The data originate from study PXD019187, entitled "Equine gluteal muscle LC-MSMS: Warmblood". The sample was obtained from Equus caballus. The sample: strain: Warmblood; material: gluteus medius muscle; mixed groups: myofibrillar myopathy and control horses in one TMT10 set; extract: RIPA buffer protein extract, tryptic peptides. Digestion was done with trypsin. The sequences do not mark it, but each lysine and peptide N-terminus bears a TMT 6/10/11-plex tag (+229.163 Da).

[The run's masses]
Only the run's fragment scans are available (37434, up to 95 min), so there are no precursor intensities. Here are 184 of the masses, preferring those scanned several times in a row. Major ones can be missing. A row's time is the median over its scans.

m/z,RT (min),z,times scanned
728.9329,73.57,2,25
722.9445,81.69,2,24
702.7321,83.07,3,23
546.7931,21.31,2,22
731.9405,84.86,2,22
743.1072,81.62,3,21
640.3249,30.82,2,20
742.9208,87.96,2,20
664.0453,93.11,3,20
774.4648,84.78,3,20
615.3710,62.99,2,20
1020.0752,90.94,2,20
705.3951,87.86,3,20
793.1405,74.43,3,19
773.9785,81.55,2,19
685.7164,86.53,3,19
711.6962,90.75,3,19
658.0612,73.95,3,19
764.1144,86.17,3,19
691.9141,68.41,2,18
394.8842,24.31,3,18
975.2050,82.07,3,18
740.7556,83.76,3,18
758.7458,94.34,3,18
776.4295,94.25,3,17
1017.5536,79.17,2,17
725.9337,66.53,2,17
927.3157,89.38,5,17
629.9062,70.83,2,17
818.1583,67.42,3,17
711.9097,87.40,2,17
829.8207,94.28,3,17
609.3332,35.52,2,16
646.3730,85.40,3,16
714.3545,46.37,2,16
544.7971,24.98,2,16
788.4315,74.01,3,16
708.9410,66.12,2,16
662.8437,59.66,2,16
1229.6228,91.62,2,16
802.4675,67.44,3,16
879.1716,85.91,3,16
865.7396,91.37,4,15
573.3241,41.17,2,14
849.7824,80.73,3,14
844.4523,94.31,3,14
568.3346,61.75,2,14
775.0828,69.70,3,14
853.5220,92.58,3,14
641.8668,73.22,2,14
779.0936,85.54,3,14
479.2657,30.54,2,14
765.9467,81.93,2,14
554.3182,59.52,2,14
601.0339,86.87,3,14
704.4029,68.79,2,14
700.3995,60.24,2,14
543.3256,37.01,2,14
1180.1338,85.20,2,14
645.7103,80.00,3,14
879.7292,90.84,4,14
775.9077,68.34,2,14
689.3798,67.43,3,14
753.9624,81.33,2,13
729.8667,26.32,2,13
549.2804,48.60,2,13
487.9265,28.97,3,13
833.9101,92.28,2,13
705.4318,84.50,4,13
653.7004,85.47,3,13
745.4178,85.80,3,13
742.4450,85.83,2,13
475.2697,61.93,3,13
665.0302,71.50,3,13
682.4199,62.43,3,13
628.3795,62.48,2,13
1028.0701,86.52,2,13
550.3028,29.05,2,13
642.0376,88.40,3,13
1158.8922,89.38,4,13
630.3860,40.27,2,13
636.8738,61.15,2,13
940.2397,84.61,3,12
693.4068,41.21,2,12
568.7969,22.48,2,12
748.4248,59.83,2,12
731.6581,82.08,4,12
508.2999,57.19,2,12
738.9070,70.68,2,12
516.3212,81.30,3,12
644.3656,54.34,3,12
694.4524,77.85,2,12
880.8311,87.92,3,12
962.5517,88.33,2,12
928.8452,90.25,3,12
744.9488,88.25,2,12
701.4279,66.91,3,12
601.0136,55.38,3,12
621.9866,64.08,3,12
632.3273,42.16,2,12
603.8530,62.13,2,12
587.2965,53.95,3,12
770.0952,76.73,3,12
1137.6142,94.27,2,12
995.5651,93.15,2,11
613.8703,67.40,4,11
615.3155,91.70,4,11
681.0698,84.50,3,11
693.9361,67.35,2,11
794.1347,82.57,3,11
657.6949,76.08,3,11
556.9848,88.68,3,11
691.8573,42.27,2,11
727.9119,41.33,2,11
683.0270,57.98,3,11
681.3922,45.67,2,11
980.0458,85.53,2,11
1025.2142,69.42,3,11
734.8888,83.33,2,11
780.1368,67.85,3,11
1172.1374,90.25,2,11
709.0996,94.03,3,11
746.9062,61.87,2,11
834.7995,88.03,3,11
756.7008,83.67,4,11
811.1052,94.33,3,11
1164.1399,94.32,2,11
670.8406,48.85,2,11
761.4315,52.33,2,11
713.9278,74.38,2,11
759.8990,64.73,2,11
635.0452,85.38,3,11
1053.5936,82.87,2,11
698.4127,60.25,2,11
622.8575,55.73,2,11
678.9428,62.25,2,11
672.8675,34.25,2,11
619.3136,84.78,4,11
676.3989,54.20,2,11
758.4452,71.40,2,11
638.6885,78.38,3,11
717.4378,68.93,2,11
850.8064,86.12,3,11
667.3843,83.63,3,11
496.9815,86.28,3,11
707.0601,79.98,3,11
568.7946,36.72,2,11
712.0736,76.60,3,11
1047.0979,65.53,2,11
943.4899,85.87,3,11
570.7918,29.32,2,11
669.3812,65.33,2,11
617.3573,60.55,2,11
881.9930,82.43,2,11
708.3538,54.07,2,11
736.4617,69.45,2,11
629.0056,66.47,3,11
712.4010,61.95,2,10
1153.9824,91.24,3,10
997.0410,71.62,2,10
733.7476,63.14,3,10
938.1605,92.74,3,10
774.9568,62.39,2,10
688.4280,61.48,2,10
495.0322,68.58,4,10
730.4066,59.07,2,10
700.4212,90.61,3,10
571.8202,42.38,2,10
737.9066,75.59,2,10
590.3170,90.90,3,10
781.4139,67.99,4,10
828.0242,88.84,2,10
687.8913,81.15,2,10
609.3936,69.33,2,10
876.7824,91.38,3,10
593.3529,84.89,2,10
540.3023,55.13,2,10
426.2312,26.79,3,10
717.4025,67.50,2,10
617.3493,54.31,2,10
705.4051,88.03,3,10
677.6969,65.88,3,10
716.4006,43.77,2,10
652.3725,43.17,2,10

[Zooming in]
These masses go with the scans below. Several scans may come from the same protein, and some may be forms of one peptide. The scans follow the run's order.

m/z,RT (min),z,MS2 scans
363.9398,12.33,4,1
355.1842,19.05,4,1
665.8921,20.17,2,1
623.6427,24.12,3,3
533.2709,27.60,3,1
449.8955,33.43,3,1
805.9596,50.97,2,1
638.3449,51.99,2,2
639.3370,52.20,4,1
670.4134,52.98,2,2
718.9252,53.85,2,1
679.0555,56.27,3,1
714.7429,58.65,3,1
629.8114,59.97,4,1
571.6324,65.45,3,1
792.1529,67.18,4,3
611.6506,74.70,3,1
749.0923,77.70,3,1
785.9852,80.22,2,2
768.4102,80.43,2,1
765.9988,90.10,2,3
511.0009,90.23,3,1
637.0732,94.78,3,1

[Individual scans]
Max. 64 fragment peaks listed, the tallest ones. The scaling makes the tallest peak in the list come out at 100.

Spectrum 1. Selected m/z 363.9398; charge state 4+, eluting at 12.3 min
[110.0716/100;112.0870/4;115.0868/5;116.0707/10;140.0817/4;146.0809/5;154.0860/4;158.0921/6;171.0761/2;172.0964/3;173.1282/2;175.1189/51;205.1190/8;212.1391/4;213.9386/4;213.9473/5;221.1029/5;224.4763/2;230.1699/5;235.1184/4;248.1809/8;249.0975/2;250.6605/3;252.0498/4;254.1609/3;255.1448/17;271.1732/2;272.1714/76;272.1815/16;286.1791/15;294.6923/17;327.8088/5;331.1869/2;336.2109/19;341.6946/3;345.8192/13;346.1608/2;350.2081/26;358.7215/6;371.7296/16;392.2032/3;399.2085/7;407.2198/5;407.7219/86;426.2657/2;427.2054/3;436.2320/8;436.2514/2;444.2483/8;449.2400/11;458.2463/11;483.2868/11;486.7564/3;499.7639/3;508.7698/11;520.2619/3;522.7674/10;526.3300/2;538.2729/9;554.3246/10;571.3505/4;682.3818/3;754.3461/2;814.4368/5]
Fragment annotation: [(175.1189, "y_1 +R"), (272.1714, "y_2 +P"), (205.1190, "y_3^2+ +H"), (538.2729, "y_4 +E"), (754.3461, "y_6 +DT"), (250.6605, "b_3^2+ +RGG"), (571.3505, "b_4 +A"), (286.1791, "b_4^2+"), (350.2081, "b_5^2+ +Q"), (814.4368, "b_6 +D"), (407.7219, "b_6^2+"), (458.2463, "b_7^2+ +T"), (522.7674, "b_8^2+ +E"), (158.0921, "y_1-NH3"), (254.1609, "y_2-H2O"), (255.1448, "y_2-NH3"), (392.2032, "y_3-NH3"), (520.2619, "y_4-H2O"), (426.2657, "b_2-NH3"), (483.2868, "b_3-NH3"), (554.3246, "b_4-NH3"), (682.3818, "b_5-NH3"), (341.6946, "b_5-NH3^2+"), (399.2085, "b_6-NH3^2+"), (449.2400, "b_7-H2O^2+"), (235.1184, "internal HP"), (110.0716, "immonium H"), (112.0870, "immonium R-NH3"), (230.1699, "cleaved tag")]
Candidate: RGGAQDTEHPR
Chance of being right: 99%
Protein: Methylthioribulose-1-phosphate dehydratase (APIP, A0A3Q2LAZ8)

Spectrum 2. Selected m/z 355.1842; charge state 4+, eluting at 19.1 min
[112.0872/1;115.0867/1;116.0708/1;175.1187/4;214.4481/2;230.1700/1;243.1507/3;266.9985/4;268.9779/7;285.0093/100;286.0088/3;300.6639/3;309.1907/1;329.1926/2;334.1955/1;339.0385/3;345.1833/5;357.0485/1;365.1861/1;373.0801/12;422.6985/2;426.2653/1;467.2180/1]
Fragment annotation: [(175.1187, "y_1 +R"), (329.1926, "y_3 +GP"), (243.1507, "y_4^2+ +R"), (300.6639, "y_5^2+ +D"), (365.1861, "y_6^2+ +E"), (422.6985, "y_7^2+ +D"), (345.1833, "b_4^2+"), (467.2180, "b_6^2+ +ED"), (426.2653, "b_2-NH3"), (112.0872, "immonium R-NH3"), (230.1700, "cleaved tag")]
Candidate: RGMDEDRGPR
Chance of being right: 90%
Protein: Eukaryotic translation initiation factor 3 subunit A (EIF3A, A0A9L0TM71)

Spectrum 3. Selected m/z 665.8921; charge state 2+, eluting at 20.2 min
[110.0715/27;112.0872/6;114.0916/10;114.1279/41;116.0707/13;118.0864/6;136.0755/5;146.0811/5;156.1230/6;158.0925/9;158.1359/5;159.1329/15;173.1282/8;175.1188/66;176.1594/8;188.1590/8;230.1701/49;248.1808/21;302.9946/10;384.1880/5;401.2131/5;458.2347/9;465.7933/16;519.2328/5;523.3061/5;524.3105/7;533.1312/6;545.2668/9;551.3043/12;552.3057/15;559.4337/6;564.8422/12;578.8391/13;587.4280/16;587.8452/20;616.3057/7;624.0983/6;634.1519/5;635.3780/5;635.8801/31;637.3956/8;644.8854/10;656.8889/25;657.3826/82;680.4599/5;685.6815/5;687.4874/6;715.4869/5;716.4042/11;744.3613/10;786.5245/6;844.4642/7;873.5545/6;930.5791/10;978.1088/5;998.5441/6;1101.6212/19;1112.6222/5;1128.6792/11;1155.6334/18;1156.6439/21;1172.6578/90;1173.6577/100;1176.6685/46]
Fragment annotation: [(175.1188, "y_1 +R"), (401.2131, "y_3 +PE"), (458.2347, "y_4 +G"), (545.2668, "y_5 +S"), (616.3057, "y_6 +A"), (744.3613, "y_7 +Q"), (587.4280, "b_1 +K"), (715.4869, "b_2 +Q"), (786.5245, "b_3 +A"), (873.5545, "b_4 +S"), (930.5791, "b_5 +G"), (465.7933, "b_5^2+"), (578.8391, "b_7^2+ +PE"), (158.0925, "y_1-NH3"), (384.1880, "y_3-NH3"), (559.4337, "a_1"), (687.4874, "a_2"), (656.8889, "parent-H2O^2+"), (657.3826, "parent-NH3^2+"), (112.0872, "immonium R-NH3"), (230.1701, "cleaved tag")]
Candidate: KQASGPER
Chance of being right: 99%
Protein: Alpha-crystallin B chain (CRYAB, F6SYI2)

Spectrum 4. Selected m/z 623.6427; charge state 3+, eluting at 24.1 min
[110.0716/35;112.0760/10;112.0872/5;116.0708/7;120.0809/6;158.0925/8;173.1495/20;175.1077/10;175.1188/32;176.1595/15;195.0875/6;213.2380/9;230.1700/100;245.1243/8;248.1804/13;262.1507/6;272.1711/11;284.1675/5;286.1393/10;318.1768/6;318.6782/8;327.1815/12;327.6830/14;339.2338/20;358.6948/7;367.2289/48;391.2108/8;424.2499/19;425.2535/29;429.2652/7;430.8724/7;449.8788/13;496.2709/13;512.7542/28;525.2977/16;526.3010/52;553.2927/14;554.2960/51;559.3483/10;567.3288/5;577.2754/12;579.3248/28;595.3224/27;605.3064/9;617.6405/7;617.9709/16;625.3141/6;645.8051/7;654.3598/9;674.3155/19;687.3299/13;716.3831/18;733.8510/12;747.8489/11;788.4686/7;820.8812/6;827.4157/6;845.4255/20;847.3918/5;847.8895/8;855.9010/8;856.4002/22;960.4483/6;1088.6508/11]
Fragment annotation: [(175.1188, "y_1 +R"), (262.1507, "y_2 +S"), (579.3248, "y_5 +GFI"), (716.3831, "y_6 +H"), (358.6948, "y_6^2+"), (845.4255, "y_7 +E"), (960.4483, "y_8 +D"), (687.3299, "y_11^2+ +ERQ"), (367.2289, "b_1 +H"), (496.2709, "b_2 +E"), (625.3141, "b_3 +E"), (391.2108, "b_4^2+ +R"), (512.7542, "b_6^2+ +QD"), (577.2754, "b_7^2+ +E"), (645.8051, "b_8^2+ +H"), (674.3155, "b_9^2+ +G"), (747.8489, "b_10^2+ +F"), (158.0925, "y_1-NH3"), (245.1243, "y_2-NH3"), (827.4157, "y_7-H2O"), (339.2338, "a_1"), (617.6405, "parent-H2O^3+"), (617.9709, "parent-NH3^3+"), (318.1768, "internal GFI"), (110.0716, "immonium H"), (112.0872, "immonium R-NH3"), (120.0809, "immonium F"), (230.1700, "cleaved tag")]
Candidate: HEERQDEHGFISR
Chance of being right: 99%
Protein: Alpha-crystallin B chain (CRYAB, F6SYI2)

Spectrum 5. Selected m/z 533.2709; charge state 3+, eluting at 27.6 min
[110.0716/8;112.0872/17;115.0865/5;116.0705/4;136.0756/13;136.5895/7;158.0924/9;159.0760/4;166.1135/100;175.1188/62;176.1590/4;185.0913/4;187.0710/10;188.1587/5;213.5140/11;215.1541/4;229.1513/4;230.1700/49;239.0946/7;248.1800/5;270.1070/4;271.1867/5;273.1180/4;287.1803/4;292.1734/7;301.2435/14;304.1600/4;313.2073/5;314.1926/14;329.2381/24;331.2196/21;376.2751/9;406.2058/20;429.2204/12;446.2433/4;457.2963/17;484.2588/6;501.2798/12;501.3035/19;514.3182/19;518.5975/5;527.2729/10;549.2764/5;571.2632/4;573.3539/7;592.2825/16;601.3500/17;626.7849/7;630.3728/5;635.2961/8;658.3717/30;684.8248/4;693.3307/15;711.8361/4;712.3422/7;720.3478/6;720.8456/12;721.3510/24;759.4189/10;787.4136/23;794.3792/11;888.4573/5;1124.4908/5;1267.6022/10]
Fragment annotation: [(175.1188, "y_1 +R"), (331.2196, "y_2 +R"), (166.1135, "y_2^2+"), (446.2433, "y_3 +D"), (406.2058, "y_6^2+ +TTY"), (571.2632, "y_10^2+"), (635.2961, "y_11^2+ +Q"), (329.2381, "b_1 +V"), (457.2963, "b_2 +Q"), (514.3182, "b_3 +G"), (601.3500, "b_4 +S"), (658.3717, "b_5 +G"), (787.4136, "b_6 +E"), (888.4573, "b_7 +T"), (1267.6022, "b_10 +TYD"), (158.0924, "y_1-NH3"), (313.2073, "y_2-H2O"), (314.1926, "y_2-NH3"), (429.2204, "y_3-NH3"), (592.2825, "y_4-NH3"), (693.3307, "y_5-NH3"), (794.3792, "y_6-NH3"), (1124.4908, "y_10-NH3"), (626.7849, "y_11-NH3^2+"), (301.2435, "a_1"), (573.3539, "a_4"), (630.3728, "a_5"), (759.4189, "a_6"), (527.2729, "parent-H2O^3+"), (159.0760, "internal GE-CO"), (187.0710, "internal GE"), (273.1180, "internal QGS"), (112.0872, "immonium R-NH3"), (136.0756, "immonium Y"), (230.1700, "cleaved tag")]
Candidate: VQGSGETTYDRR
Chance of being right: 99%
Protein: Apolipoprotein B (APOB, A0A3Q2HRX3)

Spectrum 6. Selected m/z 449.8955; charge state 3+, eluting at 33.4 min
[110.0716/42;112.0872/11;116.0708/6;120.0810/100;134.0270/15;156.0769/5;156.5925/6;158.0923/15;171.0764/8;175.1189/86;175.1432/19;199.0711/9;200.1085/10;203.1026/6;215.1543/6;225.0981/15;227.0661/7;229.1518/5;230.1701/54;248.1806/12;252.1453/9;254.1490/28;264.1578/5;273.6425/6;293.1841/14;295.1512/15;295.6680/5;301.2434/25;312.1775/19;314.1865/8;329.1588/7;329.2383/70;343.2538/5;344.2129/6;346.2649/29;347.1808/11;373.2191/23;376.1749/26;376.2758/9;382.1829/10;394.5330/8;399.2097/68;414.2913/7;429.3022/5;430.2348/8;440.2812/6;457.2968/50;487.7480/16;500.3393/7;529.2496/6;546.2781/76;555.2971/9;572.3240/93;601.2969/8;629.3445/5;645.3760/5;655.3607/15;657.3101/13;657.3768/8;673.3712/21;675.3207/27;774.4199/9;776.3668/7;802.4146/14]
Fragment annotation: [(175.1189, "y_1 +R"), (312.1775, "y_2 +H"), (156.5925, "y_2^2+"), (399.2097, "y_3 +S"), (200.1085, "y_3^2+"), (546.2781, "y_4 +F"), (273.6425, "y_4^2+"), (675.3207, "y_5 +E"), (776.3668, "y_6 +T"), (329.2383, "b_1 +V"), (457.2968, "b_2 +Q"), (572.3240, "b_3 +D"), (673.3712, "b_4 +T"), (802.4146, "b_5 +E"), (158.0923, "y_1-NH3"), (295.1512, "y_2-NH3"), (382.1829, "y_3-NH3"), (529.2496, "y_4-NH3"), (657.3101, "y_5-H2O"), (329.1588, "y_5-H2O^2+"), (555.2971, "b_3-NH3"), (655.3607, "b_4-H2O"), (301.2434, "a_1"), (429.3022, "a_2"), (645.3760, "a_4"), (774.4199, "a_5"), (225.0981, "internal SH"), (110.0716, "immonium H"), (112.0872, "immonium R-NH3"), (120.0810, "immonium F"), (230.1701, "cleaved tag")]
Candidate: VQDTEFSHR
Chance of being right: 99%
Protein: Apolipoprotein B (APOB, A0A3Q2HRX3)

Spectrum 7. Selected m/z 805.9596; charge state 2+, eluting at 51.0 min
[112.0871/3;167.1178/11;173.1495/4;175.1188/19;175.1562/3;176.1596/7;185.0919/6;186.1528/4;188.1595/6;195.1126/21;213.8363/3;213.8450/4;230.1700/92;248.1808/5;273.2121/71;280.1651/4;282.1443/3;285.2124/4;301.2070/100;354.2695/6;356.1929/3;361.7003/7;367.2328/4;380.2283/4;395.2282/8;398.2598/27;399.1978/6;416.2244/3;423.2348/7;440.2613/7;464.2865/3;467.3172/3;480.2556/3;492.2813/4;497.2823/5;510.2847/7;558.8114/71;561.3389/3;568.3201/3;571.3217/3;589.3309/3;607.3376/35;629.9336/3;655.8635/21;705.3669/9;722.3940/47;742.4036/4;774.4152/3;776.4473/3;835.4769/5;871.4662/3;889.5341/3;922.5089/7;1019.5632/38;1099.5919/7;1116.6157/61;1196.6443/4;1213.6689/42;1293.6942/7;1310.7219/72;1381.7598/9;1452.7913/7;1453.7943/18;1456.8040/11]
Fragment annotation: [(175.1188, "y_1 +R"), (440.2613, "y_4 +PPA"), (497.2823, "y_5 +G"), (568.3201, "y_6 +A"), (722.3940, "y_8 +PG"), (361.7003, "y_8^2+"), (835.4769, "y_9 +L"), (922.5089, "y_10 +S"), (1019.5632, "y_11 +P"), (510.2847, "y_11^2+"), (1116.6157, "y_12 +P"), (558.8114, "y_12^2+"), (1213.6689, "y_13 +P"), (607.3376, "y_13^2+"), (1310.7219, "y_14 +P"), (655.8635, "y_14^2+"), (301.2070, "b_1 +A"), (398.2598, "b_2 +P"), (776.4473, "b_6"), (889.5341, "b_7 +L"), (423.2348, "y_4-NH3"), (480.2556, "y_5-NH3"), (705.3669, "y_8-NH3"), (1099.5919, "y_12-NH3"), (1196.6443, "y_13-NH3"), (1293.6942, "y_14-NH3"), (273.2121, "a_1"), (467.3172, "a_3"), (167.1178, "internal PP-CO"), (185.0919, "internal PS"), (195.1126, "internal PP"), (282.1443, "internal PPS"), (395.2282, "internal PPSL"), (492.2813, "internal PPPSL"), (589.3309, "internal PPPPSL"), (112.0871, "immonium R-NH3"), (230.1700, "cleaved tag")]
Candidate: APPPPSLPGAGPPAR
Chance of being right: 99%
Protein: Cordon-bleu WH2 repeat protein (COBL, A0A3Q2LJH2)

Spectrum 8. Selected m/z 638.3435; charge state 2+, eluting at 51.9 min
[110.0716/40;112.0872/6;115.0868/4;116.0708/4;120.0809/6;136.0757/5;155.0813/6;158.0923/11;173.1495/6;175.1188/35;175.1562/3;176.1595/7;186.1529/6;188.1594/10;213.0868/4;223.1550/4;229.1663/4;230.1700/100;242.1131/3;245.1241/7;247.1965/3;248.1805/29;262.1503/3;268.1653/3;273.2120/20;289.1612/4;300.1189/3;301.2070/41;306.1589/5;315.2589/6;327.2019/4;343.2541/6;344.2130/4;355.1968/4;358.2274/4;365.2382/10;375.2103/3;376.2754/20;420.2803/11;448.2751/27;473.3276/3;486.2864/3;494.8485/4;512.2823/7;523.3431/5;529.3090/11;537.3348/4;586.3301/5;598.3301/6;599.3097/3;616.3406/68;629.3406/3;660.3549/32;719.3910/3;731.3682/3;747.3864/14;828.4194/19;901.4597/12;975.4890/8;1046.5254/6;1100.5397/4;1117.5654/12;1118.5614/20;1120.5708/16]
Fragment annotation: [(175.1188, "y_1 +R"), (262.1503, "y_2 +S"), (529.3090, "y_5 +PGL"), (616.3406, "y_6 +S"), (731.3682, "y_7 +D"), (828.4194, "y_8 +P"), (975.4890, "y_9 +F"), (301.2070, "b_1 +A"), (448.2751, "b_2 +F"), (660.3549, "b_4 +PD"), (747.3864, "b_5 +S"), (901.4597, "b_7 +PG"), (158.0923, "y_1-NH3"), (245.1241, "y_2-NH3"), (512.2823, "y_5-NH3"), (598.3301, "y_6-H2O"), (599.3097, "y_6-NH3"), (273.2120, "a_1"), (420.2803, "a_2"), (719.3910, "a_5"), (629.3406, "parent-H2O^2+"), (155.0813, "internal PG"), (213.0868, "internal PD"), (242.1131, "internal SPG"), (268.1653, "internal PGL"), (300.1189, "internal PDS"), (355.1968, "internal SPGL"), (112.0872, "immonium R-NH3"), (120.0809, "immonium F"), (230.1700, "cleaved tag")]
Candidate: AFPDSPGLSR
Chance of being right: 99%
Protein: Sepiapterin reductase (SPR, F7BPB8)

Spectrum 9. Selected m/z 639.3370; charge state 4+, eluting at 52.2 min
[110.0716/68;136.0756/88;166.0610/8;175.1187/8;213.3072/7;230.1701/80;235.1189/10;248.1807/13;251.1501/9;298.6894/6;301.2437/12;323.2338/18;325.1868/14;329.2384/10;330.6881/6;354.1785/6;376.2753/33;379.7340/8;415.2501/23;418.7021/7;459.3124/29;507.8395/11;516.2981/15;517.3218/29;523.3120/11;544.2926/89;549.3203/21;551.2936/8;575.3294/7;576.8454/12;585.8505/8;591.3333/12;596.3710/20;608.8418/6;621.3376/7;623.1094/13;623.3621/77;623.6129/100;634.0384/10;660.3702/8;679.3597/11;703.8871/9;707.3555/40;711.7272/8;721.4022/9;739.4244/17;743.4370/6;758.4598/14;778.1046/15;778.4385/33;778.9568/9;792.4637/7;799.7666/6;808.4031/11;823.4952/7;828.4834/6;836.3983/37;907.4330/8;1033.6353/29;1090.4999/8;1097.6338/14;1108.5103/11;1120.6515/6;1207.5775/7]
Fragment annotation: [(376.2753, "y_1 +K"), (523.3120, "y_2 +M(+15.99)"), (660.3702, "y_3 +H"), (330.6881, "y_3^2+"), (1097.6338, "y_7"), (549.3203, "y_7^2+"), (415.2501, "b_2 +GQ"), (544.2926, "b_3 +E"), (707.3555, "b_4 +Y"), (836.3983, "b_5 +E"), (907.4330, "b_6 +A"), (1108.5103, "b_9 +GGS"), (1207.5775, "b_10 +V"), (459.3124, "y_2-CH4SO"), (596.3710, "y_3-CH4SO"), (298.6894, "y_3-CH4SO^2+"), (823.4952, "y_5-CH4SO"), (1033.6353, "y_7-CH4SO"), (517.3218, "y_7-CH4SO^2+"), (1090.4999, "b_9-H2O"), (516.2981, "a_3"), (679.3597, "a_4"), (808.4031, "a_5"), (325.1868, "internal PLN"), (575.3294, "internal PLNLH"), (110.0716, "immonium H"), (136.0756, "immonium Y"), (230.1701, "cleaved tag")]
Candidate: GQEYEAGGSVIHPLNLHM(+15.99)K
Chance of being right: 99%
Protein: Prenylcysteine oxidase 1 (PCYOX1, F6TMF6)

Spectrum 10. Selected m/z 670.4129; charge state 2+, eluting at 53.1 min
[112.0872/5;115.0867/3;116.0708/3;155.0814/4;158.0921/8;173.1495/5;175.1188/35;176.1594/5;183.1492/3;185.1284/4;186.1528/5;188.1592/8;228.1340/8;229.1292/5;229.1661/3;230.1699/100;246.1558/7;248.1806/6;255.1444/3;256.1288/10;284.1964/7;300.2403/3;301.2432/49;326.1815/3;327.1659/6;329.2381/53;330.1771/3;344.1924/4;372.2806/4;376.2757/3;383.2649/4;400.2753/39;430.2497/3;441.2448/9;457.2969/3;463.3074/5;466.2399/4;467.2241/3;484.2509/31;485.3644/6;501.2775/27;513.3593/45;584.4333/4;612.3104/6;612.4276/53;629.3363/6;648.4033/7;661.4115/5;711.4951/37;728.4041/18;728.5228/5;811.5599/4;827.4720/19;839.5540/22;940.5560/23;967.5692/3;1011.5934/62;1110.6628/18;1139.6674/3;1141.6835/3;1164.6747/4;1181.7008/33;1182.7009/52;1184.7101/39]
Fragment annotation: [(175.1188, "y_1 +R"), (246.1558, "y_2 +A"), (501.2775, "y_5 +PGT"), (629.3363, "y_6 +Q"), (728.4041, "y_7 +V"), (827.4720, "y_8 +V"), (940.5560, "y_9 +L"), (1011.5934, "y_10 +A"), (329.2381, "b_1 +V"), (400.2753, "b_2 +A"), (513.3593, "b_3 +L"), (612.4276, "b_4 +V"), (711.4951, "b_5 +V"), (839.5540, "b_6 +Q"), (158.0921, "y_1-NH3"), (229.1292, "y_2-NH3"), (330.1771, "y_3-NH3"), (484.2509, "y_5-NH3"), (612.3104, "y_6-NH3"), (301.2432, "a_1"), (372.2806, "a_2"), (485.3644, "a_3"), (584.4333, "a_4"), (811.5599, "a_6"), (661.4115, "parent-H2O^2+"), (155.0814, "internal PG"), (185.1284, "internal AL"), (228.1340, "internal VQ"), (256.1288, "internal PGT"), (284.1964, "internal ALV"), (327.1659, "internal PGTA"), (383.2649, "internal ALVV"), (112.0872, "immonium R-NH3"), (230.1699, "cleaved tag")]
Candidate: VALVVQPGTAR
Chance of being right: 99%
Protein: Syntaxin 4 (STX4, A0A9L0RQQ1)

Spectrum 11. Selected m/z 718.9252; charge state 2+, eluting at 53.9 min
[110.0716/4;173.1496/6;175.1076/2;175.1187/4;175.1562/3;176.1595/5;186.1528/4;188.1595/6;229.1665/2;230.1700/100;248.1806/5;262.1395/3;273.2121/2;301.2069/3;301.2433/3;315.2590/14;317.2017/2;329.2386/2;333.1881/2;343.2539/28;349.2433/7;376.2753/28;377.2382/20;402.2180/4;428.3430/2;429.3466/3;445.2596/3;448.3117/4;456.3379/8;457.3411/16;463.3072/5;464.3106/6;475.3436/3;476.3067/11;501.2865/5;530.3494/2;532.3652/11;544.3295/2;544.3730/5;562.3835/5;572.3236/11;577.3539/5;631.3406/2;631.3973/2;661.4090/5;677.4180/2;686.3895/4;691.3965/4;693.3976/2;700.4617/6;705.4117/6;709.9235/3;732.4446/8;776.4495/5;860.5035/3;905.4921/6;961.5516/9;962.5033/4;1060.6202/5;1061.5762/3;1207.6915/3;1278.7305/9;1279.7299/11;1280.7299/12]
Fragment annotation: [(376.2753, "y_1 +K"), (475.3436, "y_2 +V"), (532.3652, "y_3 +G"), (661.4090, "y_4 +E"), (732.4446, "y_5 +A"), (860.5035, "y_6 +Q"), (961.5516, "y_7 +T"), (1060.6202, "y_8 +V"), (377.2382, "b_1 +F"), (476.3067, "b_2 +V"), (577.3539, "b_3 +T"), (705.4117, "b_4 +Q"), (776.4495, "b_5 +A"), (905.4921, "b_6 +E"), (1061.5762, "b_8 +GV"), (349.2433, "a_1"), (448.3117, "a_2"), (677.4180, "a_4"), (709.9235, "parent-H2O^2+"), (230.1700, "cleaved tag")]
Candidate: FVTQAEGVK
Chance of being right: 99%
Protein: Apolipoprotein B (APOB, A0A3Q2HRX3)

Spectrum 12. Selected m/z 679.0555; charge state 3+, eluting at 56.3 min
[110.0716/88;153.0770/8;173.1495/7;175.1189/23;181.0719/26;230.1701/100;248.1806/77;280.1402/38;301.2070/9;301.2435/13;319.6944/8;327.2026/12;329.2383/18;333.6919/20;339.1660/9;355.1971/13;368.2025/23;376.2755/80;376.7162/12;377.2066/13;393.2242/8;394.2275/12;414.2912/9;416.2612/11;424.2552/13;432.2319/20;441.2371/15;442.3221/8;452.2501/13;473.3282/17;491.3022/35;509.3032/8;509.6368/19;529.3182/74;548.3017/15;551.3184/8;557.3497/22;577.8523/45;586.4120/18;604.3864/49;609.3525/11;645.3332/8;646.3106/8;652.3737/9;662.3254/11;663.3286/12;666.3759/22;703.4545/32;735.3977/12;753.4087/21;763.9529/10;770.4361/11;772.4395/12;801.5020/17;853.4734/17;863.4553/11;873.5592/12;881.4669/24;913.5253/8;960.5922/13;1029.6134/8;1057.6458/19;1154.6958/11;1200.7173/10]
Fragment annotation: [(376.2755, "y_1 +K"), (491.3022, "y_2 +D"), (604.3864, "y_3 +I"), (703.4545, "y_4 +V"), (873.5592, "y_6 +GL"), (960.5922, "y_7 +S"), (1057.6458, "y_8 +P"), (1154.6958, "y_9 +P"), (577.8523, "y_9^2+"), (301.2070, "b_1 +A"), (414.2912, "b_2 +L"), (529.3182, "b_3 +D"), (666.3759, "b_4 +H"), (333.6919, "b_4^2+"), (753.4087, "b_5 +S"), (377.2066, "b_5^2+"), (881.4669, "b_6 +Q"), (441.2371, "b_6^2+"), (735.3977, "b_5-H2O"), (368.2025, "b_5-H2O^2+"), (863.4553, "b_6-H2O"), (432.2319, "b_6-H2O^2+"), (853.4734, "a_6"), (339.1660, "internal PPSG"), (355.1971, "internal PSGL"), (452.2501, "internal PPSGL"), (551.3184, "internal PPSGLV"), (110.0716, "immonium H"), (230.1701, "cleaved tag")]
Candidate: ALDHSQPPSGLVIDK
Chance of being right: 99%
Protein: PDZ and LIM domain 1 (PDLIM1, A0A9L0S3Z5)
Probable co-eluting peptide: VLDSGAPIK, 2+, precursor 679.42. Ions: b_2 442.3221, b_3 557.3497, y_3 586.4120, b_6 772.4395, y_6 801.5020, y_8 1029.6134

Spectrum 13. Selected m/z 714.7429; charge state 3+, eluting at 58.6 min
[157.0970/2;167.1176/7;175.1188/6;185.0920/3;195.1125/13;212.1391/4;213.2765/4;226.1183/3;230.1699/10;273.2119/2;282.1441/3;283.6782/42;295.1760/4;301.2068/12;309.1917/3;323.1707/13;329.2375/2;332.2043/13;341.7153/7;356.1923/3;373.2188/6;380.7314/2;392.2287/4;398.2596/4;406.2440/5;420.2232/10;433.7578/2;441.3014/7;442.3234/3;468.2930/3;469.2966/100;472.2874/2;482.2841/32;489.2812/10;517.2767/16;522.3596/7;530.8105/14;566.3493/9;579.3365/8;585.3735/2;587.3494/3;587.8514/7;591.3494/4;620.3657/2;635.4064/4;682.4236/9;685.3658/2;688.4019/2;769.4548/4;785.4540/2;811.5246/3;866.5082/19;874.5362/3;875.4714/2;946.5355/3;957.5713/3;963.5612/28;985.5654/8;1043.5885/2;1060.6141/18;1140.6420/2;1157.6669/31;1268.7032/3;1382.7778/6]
Fragment annotation: [(175.1188, "y_1 +R"), (373.2188, "y_3 +PT"), (472.2874, "y_4 +V"), (585.3735, "y_5 +L"), (682.4236, "y_6 +P"), (341.7153, "y_6^2+"), (769.4548, "y_7 +S"), (866.5082, "y_8 +P"), (433.7578, "y_8^2+"), (963.5612, "y_9 +P"), (482.2841, "y_9^2+"), (1060.6141, "y_10 +P"), (530.8105, "y_10^2+"), (1157.6669, "y_11 +P"), (579.3365, "y_11^2+"), (1382.7778, "y_13 +PQ"), (301.2068, "b_1 +A"), (398.2596, "b_2 +P"), (469.2966, "b_3 +A"), (566.3493, "b_4 +P"), (985.5654, "b_8"), (356.1923, "y_3-NH3"), (946.5355, "y_9-NH3"), (1043.5885, "y_10-NH3"), (1140.6420, "y_11-NH3"), (1268.7032, "y_12-NH3"), (273.2119, "a_1"), (441.3014, "a_3"), (957.5713, "a_8"), (157.0970, "internal PS-CO"), (167.1176, "internal PP-CO"), (185.0920, "internal PS"), (195.1125, "internal PP"), (226.1183, "internal PQ"), (282.1441, "internal PPS"), (323.1707, "internal PPQ"), (420.2232, "internal PPPQ"), (517.2767, "internal PPPPQ"), (591.3494, "internal PPSPLV"), (230.1699, "cleaved tag")]
Candidate: APAPPPPQPPPPSPLVPTR
Chance of being right: 99%
Protein: Cordon-bleu WH2 repeat protein (COBL, A0A3Q2LJH2)

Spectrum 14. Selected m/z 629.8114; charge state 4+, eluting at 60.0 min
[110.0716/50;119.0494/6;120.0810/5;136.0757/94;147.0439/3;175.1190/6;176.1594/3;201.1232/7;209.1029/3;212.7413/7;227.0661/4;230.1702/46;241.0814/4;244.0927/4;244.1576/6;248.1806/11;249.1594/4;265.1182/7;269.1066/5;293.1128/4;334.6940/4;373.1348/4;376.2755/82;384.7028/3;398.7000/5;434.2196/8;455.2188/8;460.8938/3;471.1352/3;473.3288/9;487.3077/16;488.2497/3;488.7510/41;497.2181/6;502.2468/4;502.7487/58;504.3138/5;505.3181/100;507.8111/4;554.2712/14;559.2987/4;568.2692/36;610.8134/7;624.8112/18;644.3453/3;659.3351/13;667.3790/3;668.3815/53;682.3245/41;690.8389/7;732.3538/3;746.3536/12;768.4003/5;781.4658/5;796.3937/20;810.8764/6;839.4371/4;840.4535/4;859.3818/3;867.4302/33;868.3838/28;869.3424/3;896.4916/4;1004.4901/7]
Fragment annotation: [(376.2755, "y_1 +K"), (505.3181, "y_2 +E"), (668.3815, "y_3 +Y"), (334.6940, "y_3^2+"), (781.4658, "y_4 +L"), (896.4916, "y_5 +D"), (659.3351, "b_3 +WNE"), (796.3937, "b_4 +H"), (398.7000, "b_4^2+"), (867.4302, "b_5 +A"), (434.2196, "b_5^2+"), (1004.4901, "b_6 +H"), (502.7487, "b_6^2+"), (568.2692, "b_7^2+ +M"), (624.8112, "b_8^2+ +I"), (682.3245, "b_9^2+ +D"), (455.2188, "b_9^3+"), (746.3536, "b_10^2+ +Q"), (810.8764, "b_11^2+ +E"), (868.3838, "b_12^2+ +D"), (487.3077, "y_2-H2O"), (244.1576, "y_2-H2O^2+"), (859.3818, "b_12-H2O^2+"), (768.4003, "a_4"), (839.4371, "a_5"), (209.1029, "internal HA"), (244.0927, "internal NE"), (265.1182, "internal YE-CO"), (269.1066, "internal HM"), (293.1128, "internal YE"), (373.1348, "internal DQE"), (497.2181, "internal HMID"), (110.0716, "immonium H"), (136.0757, "immonium Y"), (230.1702, "cleaved tag"), (840.4535, "a_5 13C")]
Candidate: WNEHAHMIDQEDLYEK
Chance of being right: 99%
Protein: Prenylcysteine oxidase 1 (PCYOX1, F6TMF6)

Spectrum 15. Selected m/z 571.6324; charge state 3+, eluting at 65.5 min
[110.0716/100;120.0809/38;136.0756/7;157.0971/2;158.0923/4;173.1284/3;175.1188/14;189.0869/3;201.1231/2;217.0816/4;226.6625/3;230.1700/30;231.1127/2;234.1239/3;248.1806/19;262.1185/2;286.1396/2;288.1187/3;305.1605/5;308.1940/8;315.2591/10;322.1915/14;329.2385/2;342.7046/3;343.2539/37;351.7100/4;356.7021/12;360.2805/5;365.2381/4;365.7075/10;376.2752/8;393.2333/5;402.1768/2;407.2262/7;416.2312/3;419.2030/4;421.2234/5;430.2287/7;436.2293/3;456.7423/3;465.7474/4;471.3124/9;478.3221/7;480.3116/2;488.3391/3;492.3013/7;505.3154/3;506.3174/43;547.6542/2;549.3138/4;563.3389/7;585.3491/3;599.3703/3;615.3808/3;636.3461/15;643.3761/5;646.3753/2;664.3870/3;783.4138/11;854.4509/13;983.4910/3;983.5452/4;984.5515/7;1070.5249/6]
Fragment annotation: [(175.1188, "y_1 +R"), (436.2293, "y_3 +NF"), (549.3138, "y_4 +I"), (636.3461, "y_5 +S"), (783.4138, "y_6 +F"), (854.4509, "y_7 +A"), (983.4910, "y_8 +E"), (1070.5249, "y_9 +S"), (343.2539, "b_1 +L"), (506.3174, "b_2 +Y"), (643.3761, "b_3 +H"), (365.7075, "b_4^2+ +S"), (430.2287, "b_5^2+ +E"), (465.7474, "b_6^2+ +A"), (158.0923, "y_1-NH3"), (305.1605, "y_2-NH3"), (419.2030, "y_3-NH3"), (356.7021, "b_4-H2O^2+"), (421.2234, "b_5-H2O^2+"), (456.7423, "b_6-H2O^2+"), (315.2591, "a_1"), (478.3221, "a_2"), (615.3808, "a_3"), (173.1284, "internal SI-CO"), (189.0869, "internal SE-CO"), (201.1231, "internal SI"), (217.0816, "internal SE"), (234.1239, "internal NF-CO"), (262.1185, "internal NF"), (288.1187, "internal SEA"), (110.0716, "immonium H"), (120.0809, "immonium F"), (136.0756, "immonium Y"), (230.1700, "cleaved tag")]
Candidate: LYHSEAFSINFR
Chance of being right: 99%
Protein: Alpha-1-antiproteinase 2 (P38029)

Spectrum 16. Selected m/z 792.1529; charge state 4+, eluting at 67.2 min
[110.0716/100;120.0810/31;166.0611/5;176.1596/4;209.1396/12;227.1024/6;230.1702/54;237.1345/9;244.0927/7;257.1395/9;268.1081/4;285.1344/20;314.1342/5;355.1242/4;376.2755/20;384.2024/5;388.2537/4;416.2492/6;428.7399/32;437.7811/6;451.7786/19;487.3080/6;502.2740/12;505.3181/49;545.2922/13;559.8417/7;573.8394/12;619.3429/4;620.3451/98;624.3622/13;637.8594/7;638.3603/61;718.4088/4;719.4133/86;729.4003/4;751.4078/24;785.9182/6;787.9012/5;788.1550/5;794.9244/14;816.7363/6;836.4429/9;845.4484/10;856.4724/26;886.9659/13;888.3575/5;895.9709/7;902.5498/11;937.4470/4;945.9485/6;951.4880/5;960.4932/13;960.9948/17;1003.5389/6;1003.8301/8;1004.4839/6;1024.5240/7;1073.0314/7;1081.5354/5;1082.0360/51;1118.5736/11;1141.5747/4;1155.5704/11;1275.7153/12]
Fragment annotation: [(376.2755, "y_1 +K"), (505.3181, "y_2 +E"), (620.3451, "y_3 +D"), (719.4133, "y_4 +V"), (856.4724, "y_5 +H"), (428.7399, "y_5^2+"), (1003.5389, "y_6 +F"), (502.2740, "y_6^2+"), (1118.5736, "y_7 +D"), (945.9485, "y_14^2+"), (416.2492, "b_1 +W"), (545.2922, "b_2 +E"), (902.5498, "b_3 +K"), (451.7786, "b_3^2+"), (573.8394, "b_5^2+ +PF"), (1275.7153, "b_6 +E"), (638.3603, "b_6^2+"), (751.4078, "b_8^2+ +PE"), (794.9244, "b_9^2+ +S"), (845.4484, "b_10^2+ +T"), (895.9709, "b_11^2+ +T"), (960.4932, "b_12^2+ +E"), (1024.5240, "b_13^2+ +Q"), (1082.0360, "b_14^2+ +D"), (1155.5704, "b_15^2+ +F"), (487.3080, "y_2-H2O"), (785.9182, "b_9-H2O^2+"), (836.4429, "b_10-H2O^2+"), (886.9659, "b_11-H2O^2+"), (951.4880, "b_12-H2O^2+"), (1073.0314, "b_14-H2O^2+"), (388.2537, "a_1"), (787.9012, "parent-NH3^4+"), (209.1396, "internal HV-CO"), (227.1024, "internal EP"), (237.1345, "internal HV"), (244.0927, "internal QD"), (257.1395, "internal FH-CO"), (285.1344, "internal FH"), (314.1342, "internal PES"), (384.2024, "internal FHV"), (110.0716, "immonium H"), (120.0810, "immonium F"), (230.1702, "cleaved tag"), (788.1550, "parent-NH3^4+ 13C"), (960.9948, "b_12^2+ 13C")]
Candidate: WEKPFEPESTTEQDFHVDEK
Chance of being right: 99%
Protein: a variant or close relative of Alpha-1-antiproteinase 2 (P38029)

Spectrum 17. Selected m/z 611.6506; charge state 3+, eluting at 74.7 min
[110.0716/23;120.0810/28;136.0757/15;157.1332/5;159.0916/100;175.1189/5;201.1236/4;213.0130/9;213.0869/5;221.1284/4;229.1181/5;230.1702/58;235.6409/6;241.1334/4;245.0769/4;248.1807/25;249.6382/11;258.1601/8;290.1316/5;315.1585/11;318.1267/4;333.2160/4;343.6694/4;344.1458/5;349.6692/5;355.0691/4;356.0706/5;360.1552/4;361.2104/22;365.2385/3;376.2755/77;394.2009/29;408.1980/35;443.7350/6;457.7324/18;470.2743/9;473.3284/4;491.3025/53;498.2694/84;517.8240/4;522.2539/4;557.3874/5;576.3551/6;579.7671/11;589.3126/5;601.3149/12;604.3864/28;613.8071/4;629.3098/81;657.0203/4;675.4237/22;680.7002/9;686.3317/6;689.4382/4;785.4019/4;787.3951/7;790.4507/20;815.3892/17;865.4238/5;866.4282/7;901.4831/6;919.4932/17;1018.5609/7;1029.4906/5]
Fragment annotation: [(376.2755, "y_1 +K"), (491.3025, "y_2 +D"), (604.3864, "y_3 +L"), (675.4237, "y_4 +A"), (790.4507, "y_5 +D"), (919.4932, "y_6 +E"), (1018.5609, "y_7 +V"), (361.2104, "b_1 +M"), (498.2694, "b_2 +H"), (249.6382, "b_2^2+"), (629.3098, "b_3 +M"), (315.1585, "b_3^2+"), (815.3892, "b_4 +W"), (408.1980, "b_4^2+"), (457.7324, "b_5^2+ +V"), (522.2539, "b_6^2+ +E"), (579.7671, "b_7^2+ +D"), (901.4831, "y_6-H2O"), (333.2160, "a_1"), (470.2743, "a_2"), (601.3149, "a_3"), (787.3951, "a_4"), (201.1236, "internal VE-CO"), (229.1181, "internal VE"), (245.0769, "internal ED"), (290.1316, "internal MW-CO"), (318.1267, "internal MW"), (344.1458, "internal VED"), (110.0716, "immonium H"), (159.0916, "immonium W"), (230.1702, "cleaved tag")]
Candidate: MHMWVEDALDK
Chance of being right: 99%
Protein: Prenylcysteine oxidase 1 (PCYOX1, F6TMF6)

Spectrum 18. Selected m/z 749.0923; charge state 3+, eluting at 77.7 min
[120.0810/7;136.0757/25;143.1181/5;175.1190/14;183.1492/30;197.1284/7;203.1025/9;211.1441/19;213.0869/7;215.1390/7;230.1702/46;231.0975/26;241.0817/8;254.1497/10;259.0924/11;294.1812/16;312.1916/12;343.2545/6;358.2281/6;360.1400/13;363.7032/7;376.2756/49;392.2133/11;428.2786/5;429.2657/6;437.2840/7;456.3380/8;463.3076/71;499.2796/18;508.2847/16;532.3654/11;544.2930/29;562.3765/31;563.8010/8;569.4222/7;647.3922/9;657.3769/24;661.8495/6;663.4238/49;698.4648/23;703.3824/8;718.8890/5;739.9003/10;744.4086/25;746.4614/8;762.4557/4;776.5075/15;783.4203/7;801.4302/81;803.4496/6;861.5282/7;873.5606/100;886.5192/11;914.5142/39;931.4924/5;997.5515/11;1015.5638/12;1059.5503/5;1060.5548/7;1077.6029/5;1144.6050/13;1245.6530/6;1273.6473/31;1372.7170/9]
Fragment annotation: [(376.2756, "y_1 +K"), (463.3076, "y_2 +S"), (562.3765, "y_3 +V"), (663.4238, "y_4 +T"), (776.5075, "y_5 +L"), (873.5606, "y_6 +P"), (437.2840, "y_6^2+"), (358.2281, "b_1 +Q"), (429.2657, "b_2 +A"), (544.2930, "b_3 +D"), (657.3769, "b_4 +L"), (744.4086, "b_5 +S"), (801.4302, "b_6 +G"), (914.5142, "b_7 +I"), (1015.5638, "b_8 +T"), (1144.6050, "b_9 +E"), (1273.6473, "b_10 +E"), (1372.7170, "b_11 +V"), (428.2786, "y_6-H2O^2+"), (783.4203, "b_6-H2O"), (997.5515, "b_8-H2O"), (886.5192, "a_7"), (1245.6530, "a_10"), (183.1492, "internal PL-CO"), (197.1284, "internal VP"), (203.1025, "internal TE-CO"), (211.1441, "internal PL"), (213.0869, "internal TE-H2O"), (215.1390, "internal IT"), (231.0975, "internal TE"), (241.0817, "internal EE-H2O"), (259.0924, "internal EE"), (294.1812, "internal PLT-H2O"), (312.1916, "internal PLT"), (360.1400, "internal TEE"), (230.1702, "cleaved tag")]
Candidate: QADLSGITEEVPLTVSK
Chance of being right: 99%
Protein: Alpha-1-antiproteinase 2 (P38029)

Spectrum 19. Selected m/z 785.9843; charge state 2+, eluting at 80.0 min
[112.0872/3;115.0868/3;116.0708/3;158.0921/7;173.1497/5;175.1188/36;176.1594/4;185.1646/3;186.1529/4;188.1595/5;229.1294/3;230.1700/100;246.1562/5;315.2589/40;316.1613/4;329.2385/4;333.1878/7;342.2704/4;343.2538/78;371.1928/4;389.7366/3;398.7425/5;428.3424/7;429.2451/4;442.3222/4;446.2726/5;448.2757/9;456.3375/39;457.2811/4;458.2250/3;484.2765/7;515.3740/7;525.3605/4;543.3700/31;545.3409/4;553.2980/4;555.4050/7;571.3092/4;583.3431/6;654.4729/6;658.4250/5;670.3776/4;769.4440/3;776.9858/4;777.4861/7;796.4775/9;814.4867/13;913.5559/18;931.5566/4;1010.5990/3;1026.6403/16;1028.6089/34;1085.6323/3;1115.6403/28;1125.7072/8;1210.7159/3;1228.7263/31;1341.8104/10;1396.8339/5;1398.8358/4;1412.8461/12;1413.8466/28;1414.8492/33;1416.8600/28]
Fragment annotation: [(175.1188, "y_1 +R"), (246.1562, "y_2 +A"), (333.1878, "y_3 +S"), (446.2726, "y_4 +I"), (545.3409, "y_5 +V"), (658.4250, "y_6 +L"), (931.5566, "y_9 +SSV"), (1028.6089, "y_10 +P"), (1115.6403, "y_11 +S"), (1228.7263, "y_12 +L"), (343.2538, "b_1 +L"), (456.3375, "b_2 +L"), (543.3700, "b_3 +S"), (814.4867, "b_6 +PSS"), (913.5559, "b_7 +V"), (1026.6403, "b_8 +L"), (1125.7072, "b_9 +V"), (158.0921, "y_1-NH3"), (229.1294, "y_2-NH3"), (316.1613, "y_3-NH3"), (429.2451, "y_4-NH3"), (457.2811, "y_9-H2O^2+"), (1010.5990, "y_10-H2O"), (1210.7159, "y_12-H2O"), (525.3605, "b_3-H2O"), (796.4775, "b_6-H2O"), (315.2589, "a_1"), (428.3424, "a_2"), (515.3740, "a_3"), (776.9858, "parent-H2O^2+"), (371.1928, "internal PSSV"), (484.2765, "internal PSSVL"), (583.3431, "internal PSSVLV"), (112.0872, "immonium R-NH3"), (230.1700, "cleaved tag"), (777.4861, "parent-H2O^2+ 13C")]
Candidate: LLSPSSVLVISAR
Chance of being right: 99%
Protein: Sepiapterin reductase (SPR, F7BPB8)

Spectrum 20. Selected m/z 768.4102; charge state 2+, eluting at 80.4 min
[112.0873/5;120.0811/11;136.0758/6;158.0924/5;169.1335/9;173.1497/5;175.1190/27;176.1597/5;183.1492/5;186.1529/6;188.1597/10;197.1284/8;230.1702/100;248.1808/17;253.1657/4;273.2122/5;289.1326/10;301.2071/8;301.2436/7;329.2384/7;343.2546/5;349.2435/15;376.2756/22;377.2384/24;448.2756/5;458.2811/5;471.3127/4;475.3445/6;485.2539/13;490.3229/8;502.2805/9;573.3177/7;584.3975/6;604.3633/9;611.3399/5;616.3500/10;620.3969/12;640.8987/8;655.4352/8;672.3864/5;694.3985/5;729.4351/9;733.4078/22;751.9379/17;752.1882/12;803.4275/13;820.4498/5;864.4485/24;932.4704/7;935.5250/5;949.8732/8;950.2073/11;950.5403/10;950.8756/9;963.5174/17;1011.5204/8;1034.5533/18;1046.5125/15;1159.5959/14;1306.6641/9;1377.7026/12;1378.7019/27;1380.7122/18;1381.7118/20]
Fragment annotation: [(175.1190, "y_1 +R"), (502.2805, "y_4 +PVM"), (573.3177, "y_5 +A"), (672.3864, "y_6 +V"), (803.4275, "y_7 +M"), (932.4704, "y_8 +E"), (1046.5125, "y_9 +N"), (1159.5959, "y_10 +L"), (377.2384, "b_1 +F"), (490.3229, "b_2 +L"), (604.3633, "b_3 +N"), (733.4078, "b_4 +E"), (864.4485, "b_5 +M"), (963.5174, "b_6 +V"), (1034.5533, "b_7 +A"), (158.0924, "y_1-NH3"), (289.1326, "y_2-NH3"), (485.2539, "y_4-NH3"), (349.2435, "a_1"), (935.5250, "a_6"), (112.0873, "immonium R-NH3"), (120.0811, "immonium F"), (230.1702, "cleaved tag")]
Candidate: FLNEMVAPVMR
Chance of being right: 99%
Protein: Prenylcysteine oxidase 1 (PCYOX1, F6TMF6)

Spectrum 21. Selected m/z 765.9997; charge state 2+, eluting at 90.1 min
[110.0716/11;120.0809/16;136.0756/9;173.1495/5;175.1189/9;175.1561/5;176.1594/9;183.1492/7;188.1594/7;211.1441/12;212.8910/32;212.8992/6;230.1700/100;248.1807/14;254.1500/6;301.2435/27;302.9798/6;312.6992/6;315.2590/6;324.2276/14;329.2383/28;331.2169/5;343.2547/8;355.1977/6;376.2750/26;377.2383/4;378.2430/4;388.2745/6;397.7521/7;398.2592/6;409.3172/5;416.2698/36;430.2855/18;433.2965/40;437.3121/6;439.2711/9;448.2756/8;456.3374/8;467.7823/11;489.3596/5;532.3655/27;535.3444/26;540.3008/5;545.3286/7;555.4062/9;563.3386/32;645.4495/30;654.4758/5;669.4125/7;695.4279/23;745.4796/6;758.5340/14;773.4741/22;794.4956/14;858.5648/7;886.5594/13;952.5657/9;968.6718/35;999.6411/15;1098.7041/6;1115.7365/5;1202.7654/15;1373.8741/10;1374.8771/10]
Fragment annotation: [(376.2750, "y_1 +K"), (433.2965, "y_2 +G"), (532.3655, "y_3 +V"), (645.4495, "y_4 +L"), (758.5340, "y_5 +I"), (968.6718, "y_7 +PL"), (1115.7365, "y_8 +F"), (1202.7654, "y_9 +S"), (329.2383, "b_1 +V"), (416.2698, "b_2 +S"), (563.3386, "b_3 +F"), (773.4741, "b_5 +PL"), (886.5594, "b_6 +I"), (999.6411, "b_7 +L"), (1098.7041, "b_8 +V"), (398.2592, "b_2-H2O"), (545.3286, "b_3-H2O"), (301.2435, "a_1"), (388.2745, "a_2"), (535.3444, "a_3"), (745.4796, "a_5"), (858.5648, "a_6"), (183.1492, "internal PL-CO"), (211.1441, "internal PL"), (324.2276, "internal PLI"), (437.3121, "internal PLIL"), (120.0809, "immonium F"), (230.1700, "cleaved tag")]
Candidate: VSFPLILVGK
Chance of being right: 99%
Protein: Apolipoprotein B (APOB, A0A3Q2HRX3)

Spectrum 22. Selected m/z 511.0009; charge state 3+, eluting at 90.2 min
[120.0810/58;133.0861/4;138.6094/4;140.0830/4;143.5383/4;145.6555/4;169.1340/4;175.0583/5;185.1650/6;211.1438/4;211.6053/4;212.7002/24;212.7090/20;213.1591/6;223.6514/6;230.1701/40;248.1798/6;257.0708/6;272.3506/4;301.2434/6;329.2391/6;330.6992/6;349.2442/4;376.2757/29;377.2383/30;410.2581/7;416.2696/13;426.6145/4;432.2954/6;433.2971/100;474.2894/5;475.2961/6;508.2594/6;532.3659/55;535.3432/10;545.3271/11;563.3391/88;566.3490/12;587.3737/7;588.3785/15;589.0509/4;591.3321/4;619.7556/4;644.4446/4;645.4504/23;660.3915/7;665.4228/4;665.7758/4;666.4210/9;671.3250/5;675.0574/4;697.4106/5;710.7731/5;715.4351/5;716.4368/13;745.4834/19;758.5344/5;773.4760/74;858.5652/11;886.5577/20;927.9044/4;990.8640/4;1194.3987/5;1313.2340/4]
Same neutral mass as scan 21, in a different charge state and at about the same time. Shared peaks include scan 21's b_3, b_5, b_6, y_1, y_2, y_3, y_4 and y_5.
Fragment annotation: [(376.2757, "y_1 +K"), (433.2971, "y_2 +G"), (532.3659, "y_3 +V"), (645.4504, "y_4 +L"), (758.5344, "y_5 +I"), (329.2391, "b_1 +V"), (416.2696, "b_2 +S"), (563.3391, "b_3 +F"), (660.3915, "b_4 +P"), (773.4760, "b_5 +L"), (886.5577, "b_6 +I"), (545.3271, "b_3-H2O"), (301.2434, "a_1"), (535.3432, "a_3"), (745.4834, "a_5"), (858.5652, "a_6"), (185.1650, "internal LV-CO"), (211.1438, "internal PL"), (213.1591, "internal LV"), (120.0810, "immonium F"), (230.1701, "cleaved tag")]
Candidate: VSFPLILVGK
Chance of being right: 99%
Protein: Apolipoprotein B (APOB, A0A3Q2HRX3)

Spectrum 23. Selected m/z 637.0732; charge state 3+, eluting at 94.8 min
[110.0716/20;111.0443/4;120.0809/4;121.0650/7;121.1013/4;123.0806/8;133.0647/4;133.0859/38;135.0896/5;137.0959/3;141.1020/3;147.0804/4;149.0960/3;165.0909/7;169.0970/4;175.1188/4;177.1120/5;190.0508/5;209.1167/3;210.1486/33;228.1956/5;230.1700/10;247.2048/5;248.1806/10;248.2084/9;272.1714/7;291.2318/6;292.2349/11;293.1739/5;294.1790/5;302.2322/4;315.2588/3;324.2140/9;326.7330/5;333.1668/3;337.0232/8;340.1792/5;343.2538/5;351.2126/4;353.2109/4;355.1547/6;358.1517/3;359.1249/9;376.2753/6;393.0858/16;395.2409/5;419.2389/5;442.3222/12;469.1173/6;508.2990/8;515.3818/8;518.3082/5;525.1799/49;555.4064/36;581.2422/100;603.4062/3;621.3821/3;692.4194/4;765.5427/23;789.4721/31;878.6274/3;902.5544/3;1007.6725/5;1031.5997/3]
Fragment annotation: [(175.1188, "y_1 +R"), (272.1714, "y_2 +P"), (508.2990, "y_4 +HV"), (621.3821, "y_5 +L"), (692.4194, "y_6 +A"), (789.4721, "y_7 +P"), (395.2409, "y_7^2+"), (902.5544, "y_8 +L"), (1031.5997, "y_9 +E"), (343.2538, "b_1 +L"), (442.3222, "b_2 +V"), (555.4064, "b_3 +L"), (765.5427, "b_5 +PL"), (878.6274, "b_6 +L"), (1007.6725, "b_7 +E"), (315.2588, "a_1"), (419.2389, "internal PALH"), (518.3082, "internal PALHV"), (110.0716, "immonium H"), (230.1700, "cleaved tag")]
Candidate: LVLPLLELPALHVPR
Chance of being right: 99%
Protein: Apolipoprotein B (APOB, A0A3Q2HRX3)

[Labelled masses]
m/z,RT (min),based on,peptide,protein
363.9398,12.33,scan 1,RGGAQDTEHPR,APIP
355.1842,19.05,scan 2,RGMDEDRGPR,EIF3A
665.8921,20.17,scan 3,KQASGPER,CRYAB
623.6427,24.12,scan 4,HEERQDEHGFISR,CRYAB
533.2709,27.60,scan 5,VQGSGETTYDRR,APOB
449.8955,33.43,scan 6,VQDTEFSHR,APOB
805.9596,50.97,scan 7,APPPPSLPGAGPPAR,COBL
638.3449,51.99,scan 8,AFPDSPGLSR,SPR
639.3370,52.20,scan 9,GQEYEAGGSVIHPLNLHM(+15.99)K,PCYOX1
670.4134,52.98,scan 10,VALVVQPGTAR,STX4
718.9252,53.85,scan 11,FVTQAEGVK,APOB
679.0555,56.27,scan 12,ALDHSQPPSGLVIDK,PDLIM1
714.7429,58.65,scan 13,APAPPPPQPPPPSPLVPTR,COBL
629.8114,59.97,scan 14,WNEHAHMIDQEDLYEK,PCYOX1
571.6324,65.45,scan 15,LYHSEAFSINFR,Alpha-1-antiproteinase 2 (P38029)
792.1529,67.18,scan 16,WEKPFEPESTTEQDFHVDEK,a variant or close relative of Alpha-1-antiproteinase 2 (P38029)
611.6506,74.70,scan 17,MHMWVEDALDK,PCYOX1
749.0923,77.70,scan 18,QADLSGITEEVPLTVSK,Alpha-1-antiproteinase 2 (P38029)
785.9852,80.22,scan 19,LLSPSSVLVISAR,SPR
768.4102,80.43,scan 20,FLNEMVAPVMR,PCYOX1
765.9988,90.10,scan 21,VSFPLILVGK,APOB
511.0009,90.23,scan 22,VSFPLILVGK,APOB
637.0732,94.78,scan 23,LVLPLLELPALHVPR,APOB

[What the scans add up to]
- Scans 3 and 4: 2 peptides of Alpha-crystallin B chain (CRYAB, F6SYI2). These scans cover residues 97-109 and 143-150 of its 167 residues.
- Scans 5, 6, 11, 21, 22 and 23: 5 peptides of Apolipoprotein B (APOB, A0A3Q2HRX3). These scans cover residues 1030-1038, 1399-1410, 1853-1861, 3053-3062 and 3288-3302 of its 4562 residues.
- Scans 7 and 13: 2 peptides of Cordon-bleu WH2 repeat protein (COBL, A0A3Q2LJH2). These scans cover residues 342-356 and 378-396 of its 1349 residues.
- Scans 8 and 19: 2 peptides of Sepiapterin reductase (SPR, F7BPB8). These scans cover residues 36-48 and 147-156 of its 267 residues.
- Scans 9, 14, 17 and 20: 4 peptides of Prenylcysteine oxidase 1 (PCYOX1, F6TMF6). These scans cover residues 82-100, 152-162, 212-222 and 482-497 of its 502 residues.
- Scans 15, 16 and 18: 3 peptides of Alpha-1-antiproteinase 2 (P38029) or of its close relatives.